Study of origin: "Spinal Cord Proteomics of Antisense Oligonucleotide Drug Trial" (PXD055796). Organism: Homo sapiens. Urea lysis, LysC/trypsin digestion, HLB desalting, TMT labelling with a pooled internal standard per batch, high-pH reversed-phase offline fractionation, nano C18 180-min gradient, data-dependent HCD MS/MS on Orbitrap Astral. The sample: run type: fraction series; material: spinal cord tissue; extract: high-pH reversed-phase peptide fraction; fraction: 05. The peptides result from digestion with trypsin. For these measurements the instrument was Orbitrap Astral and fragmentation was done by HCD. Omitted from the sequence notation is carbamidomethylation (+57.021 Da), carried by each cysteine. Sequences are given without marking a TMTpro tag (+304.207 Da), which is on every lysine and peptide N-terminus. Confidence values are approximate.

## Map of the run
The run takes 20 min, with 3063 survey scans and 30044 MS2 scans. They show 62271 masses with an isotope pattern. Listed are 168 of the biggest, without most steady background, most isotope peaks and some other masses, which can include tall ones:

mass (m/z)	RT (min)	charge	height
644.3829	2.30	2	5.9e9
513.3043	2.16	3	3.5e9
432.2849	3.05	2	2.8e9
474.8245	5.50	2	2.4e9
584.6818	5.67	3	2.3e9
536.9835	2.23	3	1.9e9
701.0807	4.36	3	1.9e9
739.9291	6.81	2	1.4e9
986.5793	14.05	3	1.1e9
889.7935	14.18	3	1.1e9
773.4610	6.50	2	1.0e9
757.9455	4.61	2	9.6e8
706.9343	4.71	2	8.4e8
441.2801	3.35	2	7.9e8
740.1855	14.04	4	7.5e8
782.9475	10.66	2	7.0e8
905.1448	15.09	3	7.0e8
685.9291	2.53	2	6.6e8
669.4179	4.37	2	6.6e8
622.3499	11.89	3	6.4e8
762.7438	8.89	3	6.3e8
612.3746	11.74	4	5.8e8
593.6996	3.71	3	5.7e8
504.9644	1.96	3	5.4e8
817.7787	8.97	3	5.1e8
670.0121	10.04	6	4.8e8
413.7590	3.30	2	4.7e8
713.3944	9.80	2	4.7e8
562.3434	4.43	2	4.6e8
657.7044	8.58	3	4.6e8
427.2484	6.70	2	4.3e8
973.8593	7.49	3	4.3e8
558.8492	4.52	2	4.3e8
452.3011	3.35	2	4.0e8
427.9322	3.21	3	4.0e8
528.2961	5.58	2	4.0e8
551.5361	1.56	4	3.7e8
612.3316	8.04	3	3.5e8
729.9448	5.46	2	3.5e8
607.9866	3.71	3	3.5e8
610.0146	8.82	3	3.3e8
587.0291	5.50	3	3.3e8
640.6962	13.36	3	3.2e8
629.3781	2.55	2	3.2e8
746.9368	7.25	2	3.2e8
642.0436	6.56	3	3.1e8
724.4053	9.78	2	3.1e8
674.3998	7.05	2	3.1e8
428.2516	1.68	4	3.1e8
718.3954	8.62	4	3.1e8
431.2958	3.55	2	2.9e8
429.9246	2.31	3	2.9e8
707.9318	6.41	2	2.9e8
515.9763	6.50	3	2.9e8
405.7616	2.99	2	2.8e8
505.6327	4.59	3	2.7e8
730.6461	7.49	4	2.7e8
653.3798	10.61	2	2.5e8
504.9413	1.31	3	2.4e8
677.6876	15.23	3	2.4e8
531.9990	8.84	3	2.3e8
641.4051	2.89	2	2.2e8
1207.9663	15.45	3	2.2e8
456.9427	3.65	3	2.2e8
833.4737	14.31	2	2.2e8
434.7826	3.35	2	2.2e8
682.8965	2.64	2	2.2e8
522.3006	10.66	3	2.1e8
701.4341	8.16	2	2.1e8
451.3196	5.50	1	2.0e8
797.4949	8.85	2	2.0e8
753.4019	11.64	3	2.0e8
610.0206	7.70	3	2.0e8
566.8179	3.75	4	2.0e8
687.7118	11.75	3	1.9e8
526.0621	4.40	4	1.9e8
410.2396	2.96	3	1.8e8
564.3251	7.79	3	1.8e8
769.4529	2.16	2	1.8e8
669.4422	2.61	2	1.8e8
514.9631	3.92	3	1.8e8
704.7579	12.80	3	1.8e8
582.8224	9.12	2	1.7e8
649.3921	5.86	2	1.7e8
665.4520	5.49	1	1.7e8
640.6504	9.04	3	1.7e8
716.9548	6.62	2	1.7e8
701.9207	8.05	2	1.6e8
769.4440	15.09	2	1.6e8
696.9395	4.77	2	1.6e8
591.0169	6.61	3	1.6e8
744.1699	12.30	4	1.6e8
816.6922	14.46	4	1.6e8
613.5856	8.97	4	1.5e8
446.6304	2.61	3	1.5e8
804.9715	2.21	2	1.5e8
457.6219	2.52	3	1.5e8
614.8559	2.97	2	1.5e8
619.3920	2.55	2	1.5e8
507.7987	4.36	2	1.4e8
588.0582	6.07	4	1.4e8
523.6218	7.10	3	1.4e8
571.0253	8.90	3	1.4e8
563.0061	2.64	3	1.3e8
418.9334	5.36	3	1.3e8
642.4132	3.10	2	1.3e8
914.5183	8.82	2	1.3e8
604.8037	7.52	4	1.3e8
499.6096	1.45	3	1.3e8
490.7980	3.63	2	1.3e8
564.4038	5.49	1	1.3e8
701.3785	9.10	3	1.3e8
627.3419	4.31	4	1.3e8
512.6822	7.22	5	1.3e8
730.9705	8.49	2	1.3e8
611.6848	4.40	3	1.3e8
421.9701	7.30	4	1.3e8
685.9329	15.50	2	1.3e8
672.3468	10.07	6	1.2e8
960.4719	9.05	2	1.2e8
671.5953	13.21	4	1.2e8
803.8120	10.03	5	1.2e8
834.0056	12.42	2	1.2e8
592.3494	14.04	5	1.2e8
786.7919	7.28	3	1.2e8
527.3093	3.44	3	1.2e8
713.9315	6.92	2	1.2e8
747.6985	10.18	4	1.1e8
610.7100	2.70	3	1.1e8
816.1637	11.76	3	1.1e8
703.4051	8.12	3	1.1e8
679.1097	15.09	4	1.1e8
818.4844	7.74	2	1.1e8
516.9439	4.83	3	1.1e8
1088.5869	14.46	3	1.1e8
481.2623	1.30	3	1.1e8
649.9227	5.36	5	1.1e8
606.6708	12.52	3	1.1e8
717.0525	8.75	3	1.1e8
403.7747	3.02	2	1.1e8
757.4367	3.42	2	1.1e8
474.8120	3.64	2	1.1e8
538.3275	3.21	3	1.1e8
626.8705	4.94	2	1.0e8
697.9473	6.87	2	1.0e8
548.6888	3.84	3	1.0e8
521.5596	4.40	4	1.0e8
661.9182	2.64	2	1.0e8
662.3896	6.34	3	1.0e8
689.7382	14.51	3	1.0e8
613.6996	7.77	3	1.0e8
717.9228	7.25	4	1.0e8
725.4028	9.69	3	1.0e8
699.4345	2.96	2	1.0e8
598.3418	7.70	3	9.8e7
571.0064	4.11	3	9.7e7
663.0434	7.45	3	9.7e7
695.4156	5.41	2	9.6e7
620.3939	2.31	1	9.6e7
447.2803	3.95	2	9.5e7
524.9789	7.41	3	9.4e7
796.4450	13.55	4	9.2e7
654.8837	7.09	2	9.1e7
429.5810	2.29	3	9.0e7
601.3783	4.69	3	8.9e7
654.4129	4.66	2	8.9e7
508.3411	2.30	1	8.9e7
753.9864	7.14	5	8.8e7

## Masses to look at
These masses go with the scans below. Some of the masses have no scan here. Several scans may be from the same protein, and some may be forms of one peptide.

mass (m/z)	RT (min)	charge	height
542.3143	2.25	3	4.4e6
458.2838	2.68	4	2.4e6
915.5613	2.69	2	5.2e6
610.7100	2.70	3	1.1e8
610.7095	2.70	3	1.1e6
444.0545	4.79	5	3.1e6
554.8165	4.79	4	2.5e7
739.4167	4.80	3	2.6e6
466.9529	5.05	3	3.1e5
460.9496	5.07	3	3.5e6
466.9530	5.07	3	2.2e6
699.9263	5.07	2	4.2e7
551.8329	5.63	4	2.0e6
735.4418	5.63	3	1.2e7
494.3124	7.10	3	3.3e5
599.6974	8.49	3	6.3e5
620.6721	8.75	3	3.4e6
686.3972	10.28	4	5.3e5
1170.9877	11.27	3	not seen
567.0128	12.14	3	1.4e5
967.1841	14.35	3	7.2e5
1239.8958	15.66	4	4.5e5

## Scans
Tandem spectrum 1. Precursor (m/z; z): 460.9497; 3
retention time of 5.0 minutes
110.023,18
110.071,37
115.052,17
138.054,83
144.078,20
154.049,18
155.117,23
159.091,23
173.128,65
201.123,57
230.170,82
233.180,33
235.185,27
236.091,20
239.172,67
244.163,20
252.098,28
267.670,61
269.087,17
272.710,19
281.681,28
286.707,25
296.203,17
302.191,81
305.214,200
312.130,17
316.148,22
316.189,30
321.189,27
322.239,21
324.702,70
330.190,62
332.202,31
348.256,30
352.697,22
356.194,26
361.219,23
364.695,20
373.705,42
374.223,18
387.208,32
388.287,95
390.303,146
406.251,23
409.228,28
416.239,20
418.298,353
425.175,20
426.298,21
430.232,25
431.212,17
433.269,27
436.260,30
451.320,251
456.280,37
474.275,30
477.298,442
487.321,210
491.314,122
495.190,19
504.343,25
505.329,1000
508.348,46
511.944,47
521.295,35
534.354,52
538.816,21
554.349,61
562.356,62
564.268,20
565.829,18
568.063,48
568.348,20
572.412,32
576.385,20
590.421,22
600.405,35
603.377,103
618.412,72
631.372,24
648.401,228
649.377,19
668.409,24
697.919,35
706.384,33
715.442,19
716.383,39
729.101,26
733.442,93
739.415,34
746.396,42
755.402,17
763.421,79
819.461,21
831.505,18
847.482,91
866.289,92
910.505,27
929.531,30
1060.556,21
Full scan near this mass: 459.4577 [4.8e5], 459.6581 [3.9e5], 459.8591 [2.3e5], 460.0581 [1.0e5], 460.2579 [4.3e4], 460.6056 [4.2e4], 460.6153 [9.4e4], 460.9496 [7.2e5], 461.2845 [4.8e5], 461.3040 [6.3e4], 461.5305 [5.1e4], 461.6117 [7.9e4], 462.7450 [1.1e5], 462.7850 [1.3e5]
Ion assignments: y1 451.320, y2 534.354, y3 648.401, y3^2 324.702, y4 763.421, b1 418.298, b2 505.329, b3 618.412, b4 733.442, b5 847.482, y3-NH3 631.372, y3-NH3^2 316.189, y4-NH3 746.396, y4-NH3^2 373.705, b2-H2O 487.321, b3-H2O 600.405, a1 390.303, a3 590.421, internal SL-CO 173.128, internal SL 201.123, internal SLD 316.148, intact tag 305.214
Candidate peptides: {"LSLDNT[Dehydrated]K": 0.90}
Source protein: Reticulon-4 (RTN4, Q9NQC3)

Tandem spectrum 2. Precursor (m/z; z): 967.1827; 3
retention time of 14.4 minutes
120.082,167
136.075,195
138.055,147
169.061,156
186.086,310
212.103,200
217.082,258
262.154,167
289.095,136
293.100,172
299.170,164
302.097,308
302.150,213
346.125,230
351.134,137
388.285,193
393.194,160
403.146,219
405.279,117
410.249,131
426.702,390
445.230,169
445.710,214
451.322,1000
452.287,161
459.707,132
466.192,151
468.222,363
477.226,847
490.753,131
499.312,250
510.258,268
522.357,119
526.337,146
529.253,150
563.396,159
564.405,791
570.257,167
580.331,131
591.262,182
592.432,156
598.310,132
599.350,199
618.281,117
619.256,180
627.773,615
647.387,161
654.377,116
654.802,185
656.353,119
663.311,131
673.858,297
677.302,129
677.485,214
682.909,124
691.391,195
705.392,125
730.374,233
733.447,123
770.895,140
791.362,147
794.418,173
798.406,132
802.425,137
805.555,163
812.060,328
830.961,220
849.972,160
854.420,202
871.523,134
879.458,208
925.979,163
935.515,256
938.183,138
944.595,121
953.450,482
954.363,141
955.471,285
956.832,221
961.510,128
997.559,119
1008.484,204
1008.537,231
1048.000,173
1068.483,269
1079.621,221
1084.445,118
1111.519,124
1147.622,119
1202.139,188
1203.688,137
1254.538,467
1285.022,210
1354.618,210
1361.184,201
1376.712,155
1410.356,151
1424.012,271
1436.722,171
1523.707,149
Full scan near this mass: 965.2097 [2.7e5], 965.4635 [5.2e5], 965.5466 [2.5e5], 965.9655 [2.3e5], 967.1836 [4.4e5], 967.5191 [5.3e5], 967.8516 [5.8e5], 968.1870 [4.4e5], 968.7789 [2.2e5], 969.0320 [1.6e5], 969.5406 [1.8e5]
Ion assignments: y1 451.322, y2 564.405, y3 677.485, y4 805.555, y6 1079.621, b5 953.450, b6 1068.483, b8 1254.538, b11 1523.707, prec-NH3^3 961.510
Candidate peptides: {"CCNLTDEGVVALALNCQLLK": 0.90}
Source protein: Protein AMN1 homolog (AMN1, Q8IY45)

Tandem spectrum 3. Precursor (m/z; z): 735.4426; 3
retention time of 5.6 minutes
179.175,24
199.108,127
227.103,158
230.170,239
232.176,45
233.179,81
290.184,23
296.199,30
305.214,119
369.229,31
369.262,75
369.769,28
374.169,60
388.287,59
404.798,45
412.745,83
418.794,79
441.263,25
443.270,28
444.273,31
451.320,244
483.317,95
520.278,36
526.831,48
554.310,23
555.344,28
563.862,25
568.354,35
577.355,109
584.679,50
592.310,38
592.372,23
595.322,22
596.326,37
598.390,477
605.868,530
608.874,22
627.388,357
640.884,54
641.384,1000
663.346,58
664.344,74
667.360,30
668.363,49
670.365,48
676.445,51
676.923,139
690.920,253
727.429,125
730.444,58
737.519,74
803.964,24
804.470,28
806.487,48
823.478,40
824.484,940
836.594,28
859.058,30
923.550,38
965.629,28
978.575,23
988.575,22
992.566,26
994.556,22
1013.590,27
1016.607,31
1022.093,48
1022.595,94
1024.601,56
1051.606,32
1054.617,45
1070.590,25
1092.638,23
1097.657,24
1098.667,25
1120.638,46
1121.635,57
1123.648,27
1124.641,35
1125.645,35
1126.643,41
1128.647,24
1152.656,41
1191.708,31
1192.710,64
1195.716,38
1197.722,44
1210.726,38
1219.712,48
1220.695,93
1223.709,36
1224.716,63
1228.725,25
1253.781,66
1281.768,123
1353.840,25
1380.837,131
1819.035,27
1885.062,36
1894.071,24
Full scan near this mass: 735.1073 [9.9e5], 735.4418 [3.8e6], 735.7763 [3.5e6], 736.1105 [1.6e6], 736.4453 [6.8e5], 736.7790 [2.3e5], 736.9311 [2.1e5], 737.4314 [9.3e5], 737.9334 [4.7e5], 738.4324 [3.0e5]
Ion assignments: y1 451.320, y2 598.390, y3 727.429, y4 824.484, y4^2 412.745, y5 923.550, y7 1051.606, y8 1152.656, b1 737.519, b1^2 369.262, b2 836.594, b2^2 418.794, b3 965.629, b3^2 483.317, b4^2 526.831, b5^2 577.355, b6 1210.726, b6^2 605.868, b7 1281.768, b7^2 641.384, b8 1380.837, b8^2 690.920, b10^2 803.964, b5-H2O^2 568.354, b6-H2O 1192.710, b9-H2O^2 730.444, internal PE-CO 199.108, internal PE 227.103, internal PEF 374.169, intact tag 305.214, b10^2 iso1 804.470
Candidate peptides: {"KVESTGAVPEFK": 0.99}
Source protein: Hydroxysteroid dehydrogenase-like protein 2 (HSDL2, Q6YN16)

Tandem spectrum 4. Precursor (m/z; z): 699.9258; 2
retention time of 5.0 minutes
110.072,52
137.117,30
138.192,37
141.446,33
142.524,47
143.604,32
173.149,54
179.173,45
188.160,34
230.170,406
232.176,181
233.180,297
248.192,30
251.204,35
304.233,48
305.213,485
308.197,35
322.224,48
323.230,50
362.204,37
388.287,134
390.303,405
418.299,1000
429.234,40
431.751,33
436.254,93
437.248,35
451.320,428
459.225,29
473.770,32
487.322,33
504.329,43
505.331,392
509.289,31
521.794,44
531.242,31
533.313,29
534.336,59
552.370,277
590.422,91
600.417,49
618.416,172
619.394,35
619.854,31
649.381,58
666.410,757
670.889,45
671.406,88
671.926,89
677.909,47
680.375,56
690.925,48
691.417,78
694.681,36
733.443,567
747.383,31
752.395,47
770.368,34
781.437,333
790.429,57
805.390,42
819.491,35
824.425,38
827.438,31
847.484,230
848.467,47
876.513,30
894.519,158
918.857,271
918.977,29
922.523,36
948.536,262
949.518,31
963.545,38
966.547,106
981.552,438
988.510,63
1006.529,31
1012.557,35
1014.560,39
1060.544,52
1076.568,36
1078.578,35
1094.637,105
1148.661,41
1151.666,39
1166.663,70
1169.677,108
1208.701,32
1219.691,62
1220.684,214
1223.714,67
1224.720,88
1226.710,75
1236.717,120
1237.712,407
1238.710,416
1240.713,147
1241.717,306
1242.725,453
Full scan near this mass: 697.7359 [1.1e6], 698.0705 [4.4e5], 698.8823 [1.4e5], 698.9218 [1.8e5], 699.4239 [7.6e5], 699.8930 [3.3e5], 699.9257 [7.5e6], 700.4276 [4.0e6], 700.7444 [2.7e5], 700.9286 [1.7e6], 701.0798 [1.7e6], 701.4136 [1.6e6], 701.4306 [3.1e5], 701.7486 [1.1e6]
Compared with scan 1, the neutral mass is about 18.01 Da heavier. The peaks in common include that scan's b1, b2, b3, b4, b5 and y1. Moved by the same mass: that scan's y2 to 552.370, y3 to 666.410, y4 to 781.437.
Ion assignments: y1 451.320, y2 552.370, y3 666.410, y4 781.437, y5 894.519, y6 981.552, b1 418.299, b2 505.331, b3 618.416, b4 733.443, b5 847.484, b6 948.536, y3-NH3 649.381, y5-H2O 876.513, y6-H2O 963.545, b2-H2O 487.322, a1 390.303, a3 590.422, a5 819.491, prec-H2O^2 690.925, prec-NH3^2 691.417, intact tag 305.213
Candidate peptides: {"LSLDNTK": 0.99}
Source protein: Reticulon-4 (RTN4, Q9NQC3)

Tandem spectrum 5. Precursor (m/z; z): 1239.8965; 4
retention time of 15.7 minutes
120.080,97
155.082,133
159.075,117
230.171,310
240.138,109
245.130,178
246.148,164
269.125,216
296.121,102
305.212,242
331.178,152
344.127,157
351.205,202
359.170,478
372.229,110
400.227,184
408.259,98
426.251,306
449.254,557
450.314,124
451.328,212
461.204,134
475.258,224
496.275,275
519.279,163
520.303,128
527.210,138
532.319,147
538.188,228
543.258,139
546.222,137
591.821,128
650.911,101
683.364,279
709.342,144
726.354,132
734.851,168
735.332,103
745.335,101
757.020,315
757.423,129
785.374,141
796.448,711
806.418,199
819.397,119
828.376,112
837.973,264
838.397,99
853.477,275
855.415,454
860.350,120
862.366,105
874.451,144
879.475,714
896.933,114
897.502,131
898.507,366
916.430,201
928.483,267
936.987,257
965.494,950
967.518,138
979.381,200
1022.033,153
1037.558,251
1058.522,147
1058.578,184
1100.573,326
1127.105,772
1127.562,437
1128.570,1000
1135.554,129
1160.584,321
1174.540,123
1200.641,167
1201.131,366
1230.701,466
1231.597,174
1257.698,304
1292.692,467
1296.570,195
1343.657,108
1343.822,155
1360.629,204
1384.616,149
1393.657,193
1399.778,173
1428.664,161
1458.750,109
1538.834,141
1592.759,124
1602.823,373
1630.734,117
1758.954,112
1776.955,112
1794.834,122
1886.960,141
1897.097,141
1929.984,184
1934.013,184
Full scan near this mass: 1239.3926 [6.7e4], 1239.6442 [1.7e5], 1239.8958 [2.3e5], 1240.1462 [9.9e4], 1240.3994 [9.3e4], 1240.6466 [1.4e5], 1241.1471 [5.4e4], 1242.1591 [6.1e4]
Ion assignments: y10^2 879.475, y11^2 936.987, y12 1929.984, y12^2 965.494, y13^2 1022.033, y15^2 1127.105, y16^2 1200.641, b3 520.303, b4 683.364, b5 796.448, b6 897.502, b8 1128.570, y11-NH3^2 928.483, a8 1100.573, internal PFN 359.170, internal PLLGD 496.275, immonium F 120.080, intact tag 305.212, b6 iso1 898.507
Candidate peptides: {"SGAYITCAPFNPAATESIATNIFPLLGDPTSEN[Deamidated]KTDEK picked at isotope +2": 0.55}
Source protein: Reticulon-4 (RTN4, Q9NQC3), if the peptide is right

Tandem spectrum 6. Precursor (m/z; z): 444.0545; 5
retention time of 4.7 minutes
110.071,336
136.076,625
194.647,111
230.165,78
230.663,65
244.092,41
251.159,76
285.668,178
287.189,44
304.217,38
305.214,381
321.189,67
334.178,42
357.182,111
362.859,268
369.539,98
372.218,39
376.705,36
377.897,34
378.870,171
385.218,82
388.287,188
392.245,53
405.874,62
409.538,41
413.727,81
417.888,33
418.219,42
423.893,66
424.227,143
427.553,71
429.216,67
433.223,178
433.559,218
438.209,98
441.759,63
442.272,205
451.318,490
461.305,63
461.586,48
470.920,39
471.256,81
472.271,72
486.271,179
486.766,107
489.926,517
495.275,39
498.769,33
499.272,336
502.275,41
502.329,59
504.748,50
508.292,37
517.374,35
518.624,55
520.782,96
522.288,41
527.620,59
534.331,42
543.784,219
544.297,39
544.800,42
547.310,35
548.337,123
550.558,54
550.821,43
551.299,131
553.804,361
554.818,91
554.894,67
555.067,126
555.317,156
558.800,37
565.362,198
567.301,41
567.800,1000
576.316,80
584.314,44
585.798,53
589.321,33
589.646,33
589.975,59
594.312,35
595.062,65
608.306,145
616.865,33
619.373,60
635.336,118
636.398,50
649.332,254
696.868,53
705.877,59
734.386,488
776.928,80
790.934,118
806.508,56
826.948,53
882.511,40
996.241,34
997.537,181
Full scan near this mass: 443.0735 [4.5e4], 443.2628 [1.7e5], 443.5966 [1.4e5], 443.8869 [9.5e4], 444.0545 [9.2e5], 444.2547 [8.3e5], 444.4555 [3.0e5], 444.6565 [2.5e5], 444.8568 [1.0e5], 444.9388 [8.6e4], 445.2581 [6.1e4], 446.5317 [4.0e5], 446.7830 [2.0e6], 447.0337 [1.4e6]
Ion assignments: y1 451.318, y2 565.362, y3 636.398, y5 806.508, b1 442.272, b2^2 285.668, b3^2 321.189, b4^2 385.218, b5 882.511, b5^2 441.759, b6 997.537, b6^2 499.272, b7^2 567.800, b7^3 378.870, b8^2 649.332, b8^3 433.223, b9^2 705.877, b9^3 470.920, b10^2 734.386, b10^3 489.926, b11^2 790.934, b11^3 527.620, b12^3 551.299, b13^3 589.321, y2-NH3 548.337, y3-NH3 619.373, b4-NH3^2 376.705, b7-H2O^2 558.800, b9-H2O^2 696.868, prec^4 554.818, internal YLG 334.178, immonium H 110.071, immonium Y 136.076, intact tag 305.214, b8^3 iso1 433.559, prec^4 iso1 555.067, prec^4 iso2 555.317
Candidate peptides: {"HQAQIDHYLGLANK": 0.99}
Source protein: Reticulon-4 (RTN4, Q9NQC3)

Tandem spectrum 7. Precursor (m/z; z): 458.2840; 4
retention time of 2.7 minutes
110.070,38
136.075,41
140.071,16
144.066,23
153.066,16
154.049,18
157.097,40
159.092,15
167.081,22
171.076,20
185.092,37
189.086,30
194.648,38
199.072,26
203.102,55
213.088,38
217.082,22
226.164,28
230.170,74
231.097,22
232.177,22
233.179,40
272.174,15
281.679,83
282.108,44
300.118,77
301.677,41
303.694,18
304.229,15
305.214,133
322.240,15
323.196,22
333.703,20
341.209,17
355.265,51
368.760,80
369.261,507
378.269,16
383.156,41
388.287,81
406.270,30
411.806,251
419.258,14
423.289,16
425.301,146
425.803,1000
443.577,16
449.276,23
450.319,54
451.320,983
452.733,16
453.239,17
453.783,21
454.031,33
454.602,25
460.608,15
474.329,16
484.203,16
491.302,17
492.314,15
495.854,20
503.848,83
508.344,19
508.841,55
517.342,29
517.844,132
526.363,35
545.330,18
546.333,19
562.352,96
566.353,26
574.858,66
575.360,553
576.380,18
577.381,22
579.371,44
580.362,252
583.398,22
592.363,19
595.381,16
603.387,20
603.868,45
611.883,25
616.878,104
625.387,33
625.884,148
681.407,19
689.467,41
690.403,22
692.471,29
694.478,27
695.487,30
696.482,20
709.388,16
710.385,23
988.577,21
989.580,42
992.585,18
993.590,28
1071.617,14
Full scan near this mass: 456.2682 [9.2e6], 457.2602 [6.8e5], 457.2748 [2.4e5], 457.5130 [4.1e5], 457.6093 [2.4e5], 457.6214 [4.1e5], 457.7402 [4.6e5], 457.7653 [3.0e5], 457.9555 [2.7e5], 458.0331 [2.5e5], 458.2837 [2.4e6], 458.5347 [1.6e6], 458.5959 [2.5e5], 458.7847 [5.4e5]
Ion assignments: y1 451.320, y1^2 226.164, y2 580.362, y3 681.407, y3^2 341.209, b1^2 369.261, b2^2 425.803, b3^2 474.329, b4^2 517.844, b5^2 575.360, b6^2 625.884, b7^2 690.403, y2-H2O 562.352, y2-H2O^2 281.679, b4-H2O^2 508.841, b5-H2O^2 566.353, b6-H2O^2 616.878, prec-H2O^4 453.783, prec-NH3^4 454.031, internal PS-CO 157.097, internal PS-H2O 167.081, internal PS 185.092, internal DT-CO 189.086, internal DT-H2O 199.072, internal TE-CO 203.102, internal TE-H2O 213.088, internal DT 217.082, internal TE 231.097, internal PSD-H2O 282.108, internal PSD 300.118, intact tag 305.214
Candidate peptides: {"KLPSDTEK": 0.99}
Source protein: Reticulon-4 (RTN4, Q9NQC3)

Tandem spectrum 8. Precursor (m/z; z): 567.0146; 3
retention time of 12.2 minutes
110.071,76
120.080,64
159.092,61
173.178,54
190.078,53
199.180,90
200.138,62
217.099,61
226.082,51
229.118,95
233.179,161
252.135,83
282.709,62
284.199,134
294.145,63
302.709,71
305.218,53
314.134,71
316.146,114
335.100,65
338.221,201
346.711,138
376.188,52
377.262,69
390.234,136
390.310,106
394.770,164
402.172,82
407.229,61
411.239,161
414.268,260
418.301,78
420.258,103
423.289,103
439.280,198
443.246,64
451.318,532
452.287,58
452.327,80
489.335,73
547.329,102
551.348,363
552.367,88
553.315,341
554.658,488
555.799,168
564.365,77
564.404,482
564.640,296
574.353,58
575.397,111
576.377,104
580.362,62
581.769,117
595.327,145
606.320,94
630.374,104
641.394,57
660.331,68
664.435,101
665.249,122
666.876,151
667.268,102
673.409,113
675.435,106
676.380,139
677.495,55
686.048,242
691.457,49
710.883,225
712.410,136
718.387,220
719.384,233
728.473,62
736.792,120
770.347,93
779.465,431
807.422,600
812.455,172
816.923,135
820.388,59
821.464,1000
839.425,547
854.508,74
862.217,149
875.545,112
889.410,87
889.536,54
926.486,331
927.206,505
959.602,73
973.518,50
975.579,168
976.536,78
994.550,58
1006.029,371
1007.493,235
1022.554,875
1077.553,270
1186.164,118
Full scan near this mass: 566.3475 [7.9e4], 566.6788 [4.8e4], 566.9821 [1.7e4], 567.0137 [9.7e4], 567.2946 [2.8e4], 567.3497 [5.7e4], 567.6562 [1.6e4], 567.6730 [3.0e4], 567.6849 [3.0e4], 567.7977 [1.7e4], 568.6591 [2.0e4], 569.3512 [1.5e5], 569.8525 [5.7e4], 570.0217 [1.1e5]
Ion assignments: y1 451.318, y2 564.404, y2^2 282.709, y3 677.495, b1 452.287, b2 551.348, b3 664.435, b4 779.465, b6 1022.554, a6 994.550, immonium F 120.080, intact tag 305.218
Candidate peptides: {"FVIDENILK": 0.99}
Source protein: Hydroxysteroid dehydrogenase-like protein 2 (HSDL2, Q6YN16)

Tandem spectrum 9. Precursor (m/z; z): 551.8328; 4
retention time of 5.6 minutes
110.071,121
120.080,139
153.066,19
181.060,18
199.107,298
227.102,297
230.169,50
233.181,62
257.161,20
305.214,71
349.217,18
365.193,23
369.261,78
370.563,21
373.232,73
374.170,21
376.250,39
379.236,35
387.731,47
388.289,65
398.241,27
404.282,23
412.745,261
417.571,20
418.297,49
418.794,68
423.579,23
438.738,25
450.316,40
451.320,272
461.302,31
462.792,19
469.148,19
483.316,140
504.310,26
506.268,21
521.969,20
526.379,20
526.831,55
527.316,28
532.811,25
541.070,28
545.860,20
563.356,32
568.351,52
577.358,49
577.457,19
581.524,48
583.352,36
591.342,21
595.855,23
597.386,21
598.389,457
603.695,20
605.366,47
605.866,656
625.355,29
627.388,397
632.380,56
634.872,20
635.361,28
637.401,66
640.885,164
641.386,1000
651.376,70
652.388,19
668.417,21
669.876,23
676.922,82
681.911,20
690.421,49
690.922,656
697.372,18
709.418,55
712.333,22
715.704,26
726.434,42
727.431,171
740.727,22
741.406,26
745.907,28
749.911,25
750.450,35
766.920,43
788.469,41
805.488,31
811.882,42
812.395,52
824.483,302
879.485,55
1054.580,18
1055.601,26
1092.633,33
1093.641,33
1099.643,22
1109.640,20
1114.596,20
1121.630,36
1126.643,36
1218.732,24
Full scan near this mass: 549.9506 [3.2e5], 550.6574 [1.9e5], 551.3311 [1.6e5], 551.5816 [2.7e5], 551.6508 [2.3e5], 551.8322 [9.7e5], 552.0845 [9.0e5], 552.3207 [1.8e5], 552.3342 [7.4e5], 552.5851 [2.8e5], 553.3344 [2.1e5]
The same neutral mass as scan 3, at another charge and at about the same time. Recurring here: that scan's b6^2, b7^2, b8^2, y1, y2, y3, y4 and y4^2.
Ion assignments: y1 451.320, y2 598.389, y3 727.431, y4 824.483, y4^2 412.745, b1^2 369.261, b2^2 418.794, b3^2 483.316, b4^2 526.831, b5^2 577.358, b6^2 605.866, b7^2 641.386, b8^2 690.922, y3-H2O 709.418, b5-H2O^2 568.351, b7-H2O^2 632.380, b8-H2O^2 681.911, internal PE-CO 199.107, internal PE 227.102, internal PEF 374.170, immonium F 120.080, intact tag 305.214
Candidate peptides: {"KVESTGAVPEFK": 0.99}
Source protein: Hydroxysteroid dehydrogenase-like protein 2 (HSDL2, Q6YN16)

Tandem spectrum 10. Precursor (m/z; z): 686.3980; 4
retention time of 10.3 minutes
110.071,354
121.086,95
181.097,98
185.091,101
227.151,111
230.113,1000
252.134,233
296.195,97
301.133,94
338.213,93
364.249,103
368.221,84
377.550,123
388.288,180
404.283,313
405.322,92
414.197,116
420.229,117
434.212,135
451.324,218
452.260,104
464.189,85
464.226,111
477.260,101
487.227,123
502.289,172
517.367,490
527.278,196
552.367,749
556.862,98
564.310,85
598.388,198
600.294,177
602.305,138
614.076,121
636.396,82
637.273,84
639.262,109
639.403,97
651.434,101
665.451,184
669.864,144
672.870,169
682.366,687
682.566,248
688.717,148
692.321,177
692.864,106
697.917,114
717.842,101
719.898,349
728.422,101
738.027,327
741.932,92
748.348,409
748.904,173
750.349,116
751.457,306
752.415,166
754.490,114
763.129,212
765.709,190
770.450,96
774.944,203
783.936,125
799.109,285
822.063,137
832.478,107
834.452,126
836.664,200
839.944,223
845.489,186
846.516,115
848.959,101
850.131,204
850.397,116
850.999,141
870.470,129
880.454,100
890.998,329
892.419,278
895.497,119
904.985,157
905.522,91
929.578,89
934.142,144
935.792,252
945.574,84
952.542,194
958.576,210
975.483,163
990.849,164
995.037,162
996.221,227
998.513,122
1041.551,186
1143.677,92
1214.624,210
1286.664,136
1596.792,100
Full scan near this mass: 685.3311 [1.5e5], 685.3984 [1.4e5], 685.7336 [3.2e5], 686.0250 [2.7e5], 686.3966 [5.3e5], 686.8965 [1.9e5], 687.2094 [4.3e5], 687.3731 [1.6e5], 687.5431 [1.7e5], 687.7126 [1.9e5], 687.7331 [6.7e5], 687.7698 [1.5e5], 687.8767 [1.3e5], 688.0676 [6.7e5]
Ion assignments: y1 451.324, y2 552.367, y3 665.451, b2 517.367, b5 832.478, b6 945.574, b10^2 719.898, b11^2 783.936, b13^2 904.985, y12-NH3^2 834.452, y13-NH3^2 890.998, b12-NH3^2 839.944, b15-H2O^2 995.037, immonium H 110.071
Candidate peptides: {"LVSNNILHN[Deamidated]QQELPTALTK": 0.70, "LVSNNILHNQ[Deamidated]QELPTALTK": 0.20}
The peaks do not settle the modification site.
Source protein: Reticulon-4 (RTN4, Q9NQC3)

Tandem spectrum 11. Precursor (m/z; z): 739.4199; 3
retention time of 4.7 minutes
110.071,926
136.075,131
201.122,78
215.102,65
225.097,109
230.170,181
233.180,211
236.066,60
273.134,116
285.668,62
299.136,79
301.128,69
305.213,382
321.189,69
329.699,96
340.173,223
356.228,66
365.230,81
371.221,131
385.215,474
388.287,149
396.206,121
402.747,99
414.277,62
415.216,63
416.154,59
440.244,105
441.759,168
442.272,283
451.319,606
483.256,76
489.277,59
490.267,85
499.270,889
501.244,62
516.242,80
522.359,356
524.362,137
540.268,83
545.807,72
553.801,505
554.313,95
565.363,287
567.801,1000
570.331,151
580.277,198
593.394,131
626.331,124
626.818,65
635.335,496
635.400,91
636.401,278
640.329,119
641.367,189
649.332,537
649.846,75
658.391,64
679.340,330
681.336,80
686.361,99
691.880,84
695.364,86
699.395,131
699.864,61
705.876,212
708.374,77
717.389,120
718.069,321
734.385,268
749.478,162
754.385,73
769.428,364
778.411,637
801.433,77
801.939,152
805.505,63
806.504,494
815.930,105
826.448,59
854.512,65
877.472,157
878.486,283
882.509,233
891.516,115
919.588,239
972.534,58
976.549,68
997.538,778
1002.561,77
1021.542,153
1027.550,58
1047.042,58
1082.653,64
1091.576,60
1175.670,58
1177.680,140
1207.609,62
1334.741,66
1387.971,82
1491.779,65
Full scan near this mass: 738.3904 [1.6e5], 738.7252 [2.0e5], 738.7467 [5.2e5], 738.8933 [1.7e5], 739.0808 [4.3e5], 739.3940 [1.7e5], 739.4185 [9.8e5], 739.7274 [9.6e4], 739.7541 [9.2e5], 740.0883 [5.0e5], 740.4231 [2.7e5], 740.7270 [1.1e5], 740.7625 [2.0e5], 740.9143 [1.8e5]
The same neutral mass as scan 6, in a different charge state and at about the same time. Recurring here: scan 6's b7^2, b8^2, b9^2, b10^2, y1, y2, y3 and y5.
Ion assignments: y1 451.319, y2 565.363, y3 636.401, y4 749.478, y5 806.504, y6 919.588, y7 1082.653, y9 1334.741, b1 442.272, b2 570.331, b2^2 285.668, b3 641.367, b3^2 321.189, b4 769.428, b4^2 385.215, b5 882.509, b5^2 441.759, b6 997.538, b6^2 499.270, b7^2 567.801, b8^2 649.332, b9^2 705.876, b10^2 734.385, b12^2 826.448, b6-H2O^2 490.267, b8-H2O^2 640.329, a1 414.277, a5 854.512, internal HY-CO 273.134, internal HY 301.128, internal DHY 416.154, immonium H 110.071, immonium Y 136.075, intact tag 305.213
Candidate peptides: {"HQAQIDHYLGLANK": 0.99}
Source protein: Reticulon-4 (RTN4, Q9NQC3)

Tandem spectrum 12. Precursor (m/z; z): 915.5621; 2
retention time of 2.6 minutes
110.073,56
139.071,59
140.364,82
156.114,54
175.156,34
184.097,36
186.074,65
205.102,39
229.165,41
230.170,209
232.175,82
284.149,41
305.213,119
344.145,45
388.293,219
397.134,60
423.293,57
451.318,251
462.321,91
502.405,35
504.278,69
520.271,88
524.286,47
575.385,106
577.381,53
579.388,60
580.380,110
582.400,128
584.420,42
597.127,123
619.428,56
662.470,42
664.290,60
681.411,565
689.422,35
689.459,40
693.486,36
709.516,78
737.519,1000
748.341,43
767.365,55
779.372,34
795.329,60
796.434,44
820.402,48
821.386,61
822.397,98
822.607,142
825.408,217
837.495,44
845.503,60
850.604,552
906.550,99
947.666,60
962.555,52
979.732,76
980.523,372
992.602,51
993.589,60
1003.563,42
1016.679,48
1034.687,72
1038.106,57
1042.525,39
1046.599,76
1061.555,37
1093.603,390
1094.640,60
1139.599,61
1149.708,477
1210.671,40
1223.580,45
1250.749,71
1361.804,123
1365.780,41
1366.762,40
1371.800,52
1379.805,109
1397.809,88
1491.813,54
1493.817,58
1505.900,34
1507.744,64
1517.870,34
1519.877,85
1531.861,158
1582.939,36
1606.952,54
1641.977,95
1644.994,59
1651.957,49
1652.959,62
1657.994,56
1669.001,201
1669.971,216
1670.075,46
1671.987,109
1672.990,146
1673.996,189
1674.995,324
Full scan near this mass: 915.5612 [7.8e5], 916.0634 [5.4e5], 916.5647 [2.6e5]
Ion assignments: y1 451.318, y3 681.411, y4 796.434, y6 980.523, y7 1093.603, b1 737.519, b2 850.604, b3 947.666, b4 1034.687, b5 1149.708, b6 1250.749, b7 1379.805, b4-H2O 1016.679, b7-H2O 1361.804, a1 709.516, a2 822.607, prec-H2O^2 906.550, intact tag 305.213
Candidate peptides: {"KLPSDTEK": 0.99}
Source protein: Reticulon-4 (RTN4, Q9NQC3)

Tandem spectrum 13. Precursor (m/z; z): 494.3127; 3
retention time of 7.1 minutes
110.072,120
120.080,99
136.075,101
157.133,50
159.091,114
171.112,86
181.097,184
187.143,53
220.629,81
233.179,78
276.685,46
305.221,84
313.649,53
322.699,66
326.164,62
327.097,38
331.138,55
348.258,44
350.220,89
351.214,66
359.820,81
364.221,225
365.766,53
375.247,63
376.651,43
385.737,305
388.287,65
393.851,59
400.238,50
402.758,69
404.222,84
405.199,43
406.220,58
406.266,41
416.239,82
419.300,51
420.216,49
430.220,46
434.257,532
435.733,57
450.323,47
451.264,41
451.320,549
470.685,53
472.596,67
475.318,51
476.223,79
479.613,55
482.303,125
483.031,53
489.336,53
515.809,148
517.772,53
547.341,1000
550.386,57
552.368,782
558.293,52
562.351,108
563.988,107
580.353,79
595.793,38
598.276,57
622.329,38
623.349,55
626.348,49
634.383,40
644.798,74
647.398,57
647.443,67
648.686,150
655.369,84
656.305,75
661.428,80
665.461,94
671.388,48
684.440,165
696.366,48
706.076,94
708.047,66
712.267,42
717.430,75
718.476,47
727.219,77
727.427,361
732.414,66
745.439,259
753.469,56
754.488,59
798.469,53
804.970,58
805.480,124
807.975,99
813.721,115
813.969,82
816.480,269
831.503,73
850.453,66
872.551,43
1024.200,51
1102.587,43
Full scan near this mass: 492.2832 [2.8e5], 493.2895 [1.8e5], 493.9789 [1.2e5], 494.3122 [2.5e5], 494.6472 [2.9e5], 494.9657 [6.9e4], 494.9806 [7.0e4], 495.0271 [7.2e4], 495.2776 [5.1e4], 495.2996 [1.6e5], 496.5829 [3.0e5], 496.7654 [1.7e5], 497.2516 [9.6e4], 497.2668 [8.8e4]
Ion assignments: y1 451.320, y2 552.368, y2^2 276.685, b1 434.257, b2 547.341, b4 745.439, b5 816.480, y3-H2O 647.443, y4-H2O 718.476, b4-H2O 727.427, b5-H2O 798.469, a1 406.266
Candidate peptides: {"ELPTALTK": 0.99}
Source protein: Reticulon-4 (RTN4, Q9NQC3)

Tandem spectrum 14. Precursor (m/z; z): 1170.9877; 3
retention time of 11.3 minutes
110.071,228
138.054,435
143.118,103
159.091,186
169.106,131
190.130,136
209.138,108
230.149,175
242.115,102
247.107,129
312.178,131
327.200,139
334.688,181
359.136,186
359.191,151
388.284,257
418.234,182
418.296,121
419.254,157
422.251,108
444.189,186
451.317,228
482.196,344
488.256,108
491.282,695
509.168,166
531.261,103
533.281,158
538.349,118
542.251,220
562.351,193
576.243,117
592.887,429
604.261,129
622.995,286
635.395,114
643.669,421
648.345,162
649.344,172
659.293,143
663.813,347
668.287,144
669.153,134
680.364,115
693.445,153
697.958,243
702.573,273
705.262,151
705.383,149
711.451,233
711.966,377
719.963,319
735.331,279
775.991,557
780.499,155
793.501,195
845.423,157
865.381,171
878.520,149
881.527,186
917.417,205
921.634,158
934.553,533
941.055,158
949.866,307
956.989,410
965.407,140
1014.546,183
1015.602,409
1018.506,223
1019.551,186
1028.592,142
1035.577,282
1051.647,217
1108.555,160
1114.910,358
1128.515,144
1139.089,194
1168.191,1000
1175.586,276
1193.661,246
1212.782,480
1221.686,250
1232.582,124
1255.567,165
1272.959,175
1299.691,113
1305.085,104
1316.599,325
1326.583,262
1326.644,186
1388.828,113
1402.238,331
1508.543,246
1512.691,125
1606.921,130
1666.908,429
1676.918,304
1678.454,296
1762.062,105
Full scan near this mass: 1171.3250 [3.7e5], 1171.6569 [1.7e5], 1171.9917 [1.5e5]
Ion assignments: y1 451.317, y2 538.349, y5^2 419.254, y6 934.553, b3 921.634, b6 1212.782, b8^2 711.966, b9^2 775.991, b19^2 1402.238, immonium H 110.071
Candidate peptides: {"AIKPGHPLQPDFFLDEYPEAVSK": 0.70}
Source protein: Hydroxysteroid dehydrogenase-like protein 2 (HSDL2, Q6YN16), if the peptide is right

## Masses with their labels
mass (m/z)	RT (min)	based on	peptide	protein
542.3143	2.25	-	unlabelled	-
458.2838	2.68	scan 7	KLPSDTEK	RTN4
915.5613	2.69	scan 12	KLPSDTEK	RTN4
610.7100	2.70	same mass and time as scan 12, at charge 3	KLPSDTEK	RTN4
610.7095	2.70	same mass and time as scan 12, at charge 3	KLPSDTEK	RTN4
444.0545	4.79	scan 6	HQAQIDHYLGLANK	RTN4
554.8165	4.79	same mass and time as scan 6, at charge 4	HQAQIDHYLGLANK	RTN4
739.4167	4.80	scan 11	HQAQIDHYLGLANK	RTN4
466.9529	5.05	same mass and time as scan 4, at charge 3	LSLDNTK	RTN4
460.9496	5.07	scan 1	LSLDNT[Dehydrated]K	RTN4
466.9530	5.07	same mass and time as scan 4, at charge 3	LSLDNTK	RTN4
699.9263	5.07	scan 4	LSLDNTK	RTN4
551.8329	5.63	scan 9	KVESTGAVPEFK	HSDL2
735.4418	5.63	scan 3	KVESTGAVPEFK	HSDL2
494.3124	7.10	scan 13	ELPTALTK	RTN4
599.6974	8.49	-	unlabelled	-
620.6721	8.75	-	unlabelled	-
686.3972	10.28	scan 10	LVSNNILHN[Deamidated]QQELPTALTK (site uncertain)	RTN4
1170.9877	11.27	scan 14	AIKPGHPLQPDFFLDEYPEAVSK (uncertain)	HSDL2, if the peptide is right
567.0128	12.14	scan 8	FVIDENILK	HSDL2
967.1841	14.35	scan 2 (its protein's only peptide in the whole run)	CCNLTDEGVVALALNCQLLK	AMN1 (rests on one peptide)
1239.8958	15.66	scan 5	SGAYITCAPFNPAATESIATNIFPLLGDPTSEN[Deamidated]KTDEK picked at isotope +2 (uncertain)	RTN4, if the peptide is right

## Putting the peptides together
- Scans 1, 4, 6, 7, 10, 11, 12 and 13: 5 peptides of Reticulon-4 (RTN4, Q9NQC3). These scans cover residues 334-352, 805-811, 980-987 and 1158-1171 of its 1192 residues. Scan 5 may belong here too.
- Scans 3, 8 and 9: 2 peptides of Hydroxysteroid dehydrogenase-like protein 2 (HSDL2, Q6YN16). These scans cover residues 242-250 and 284-295 of its 418 residues. Scan 14 may belong here too.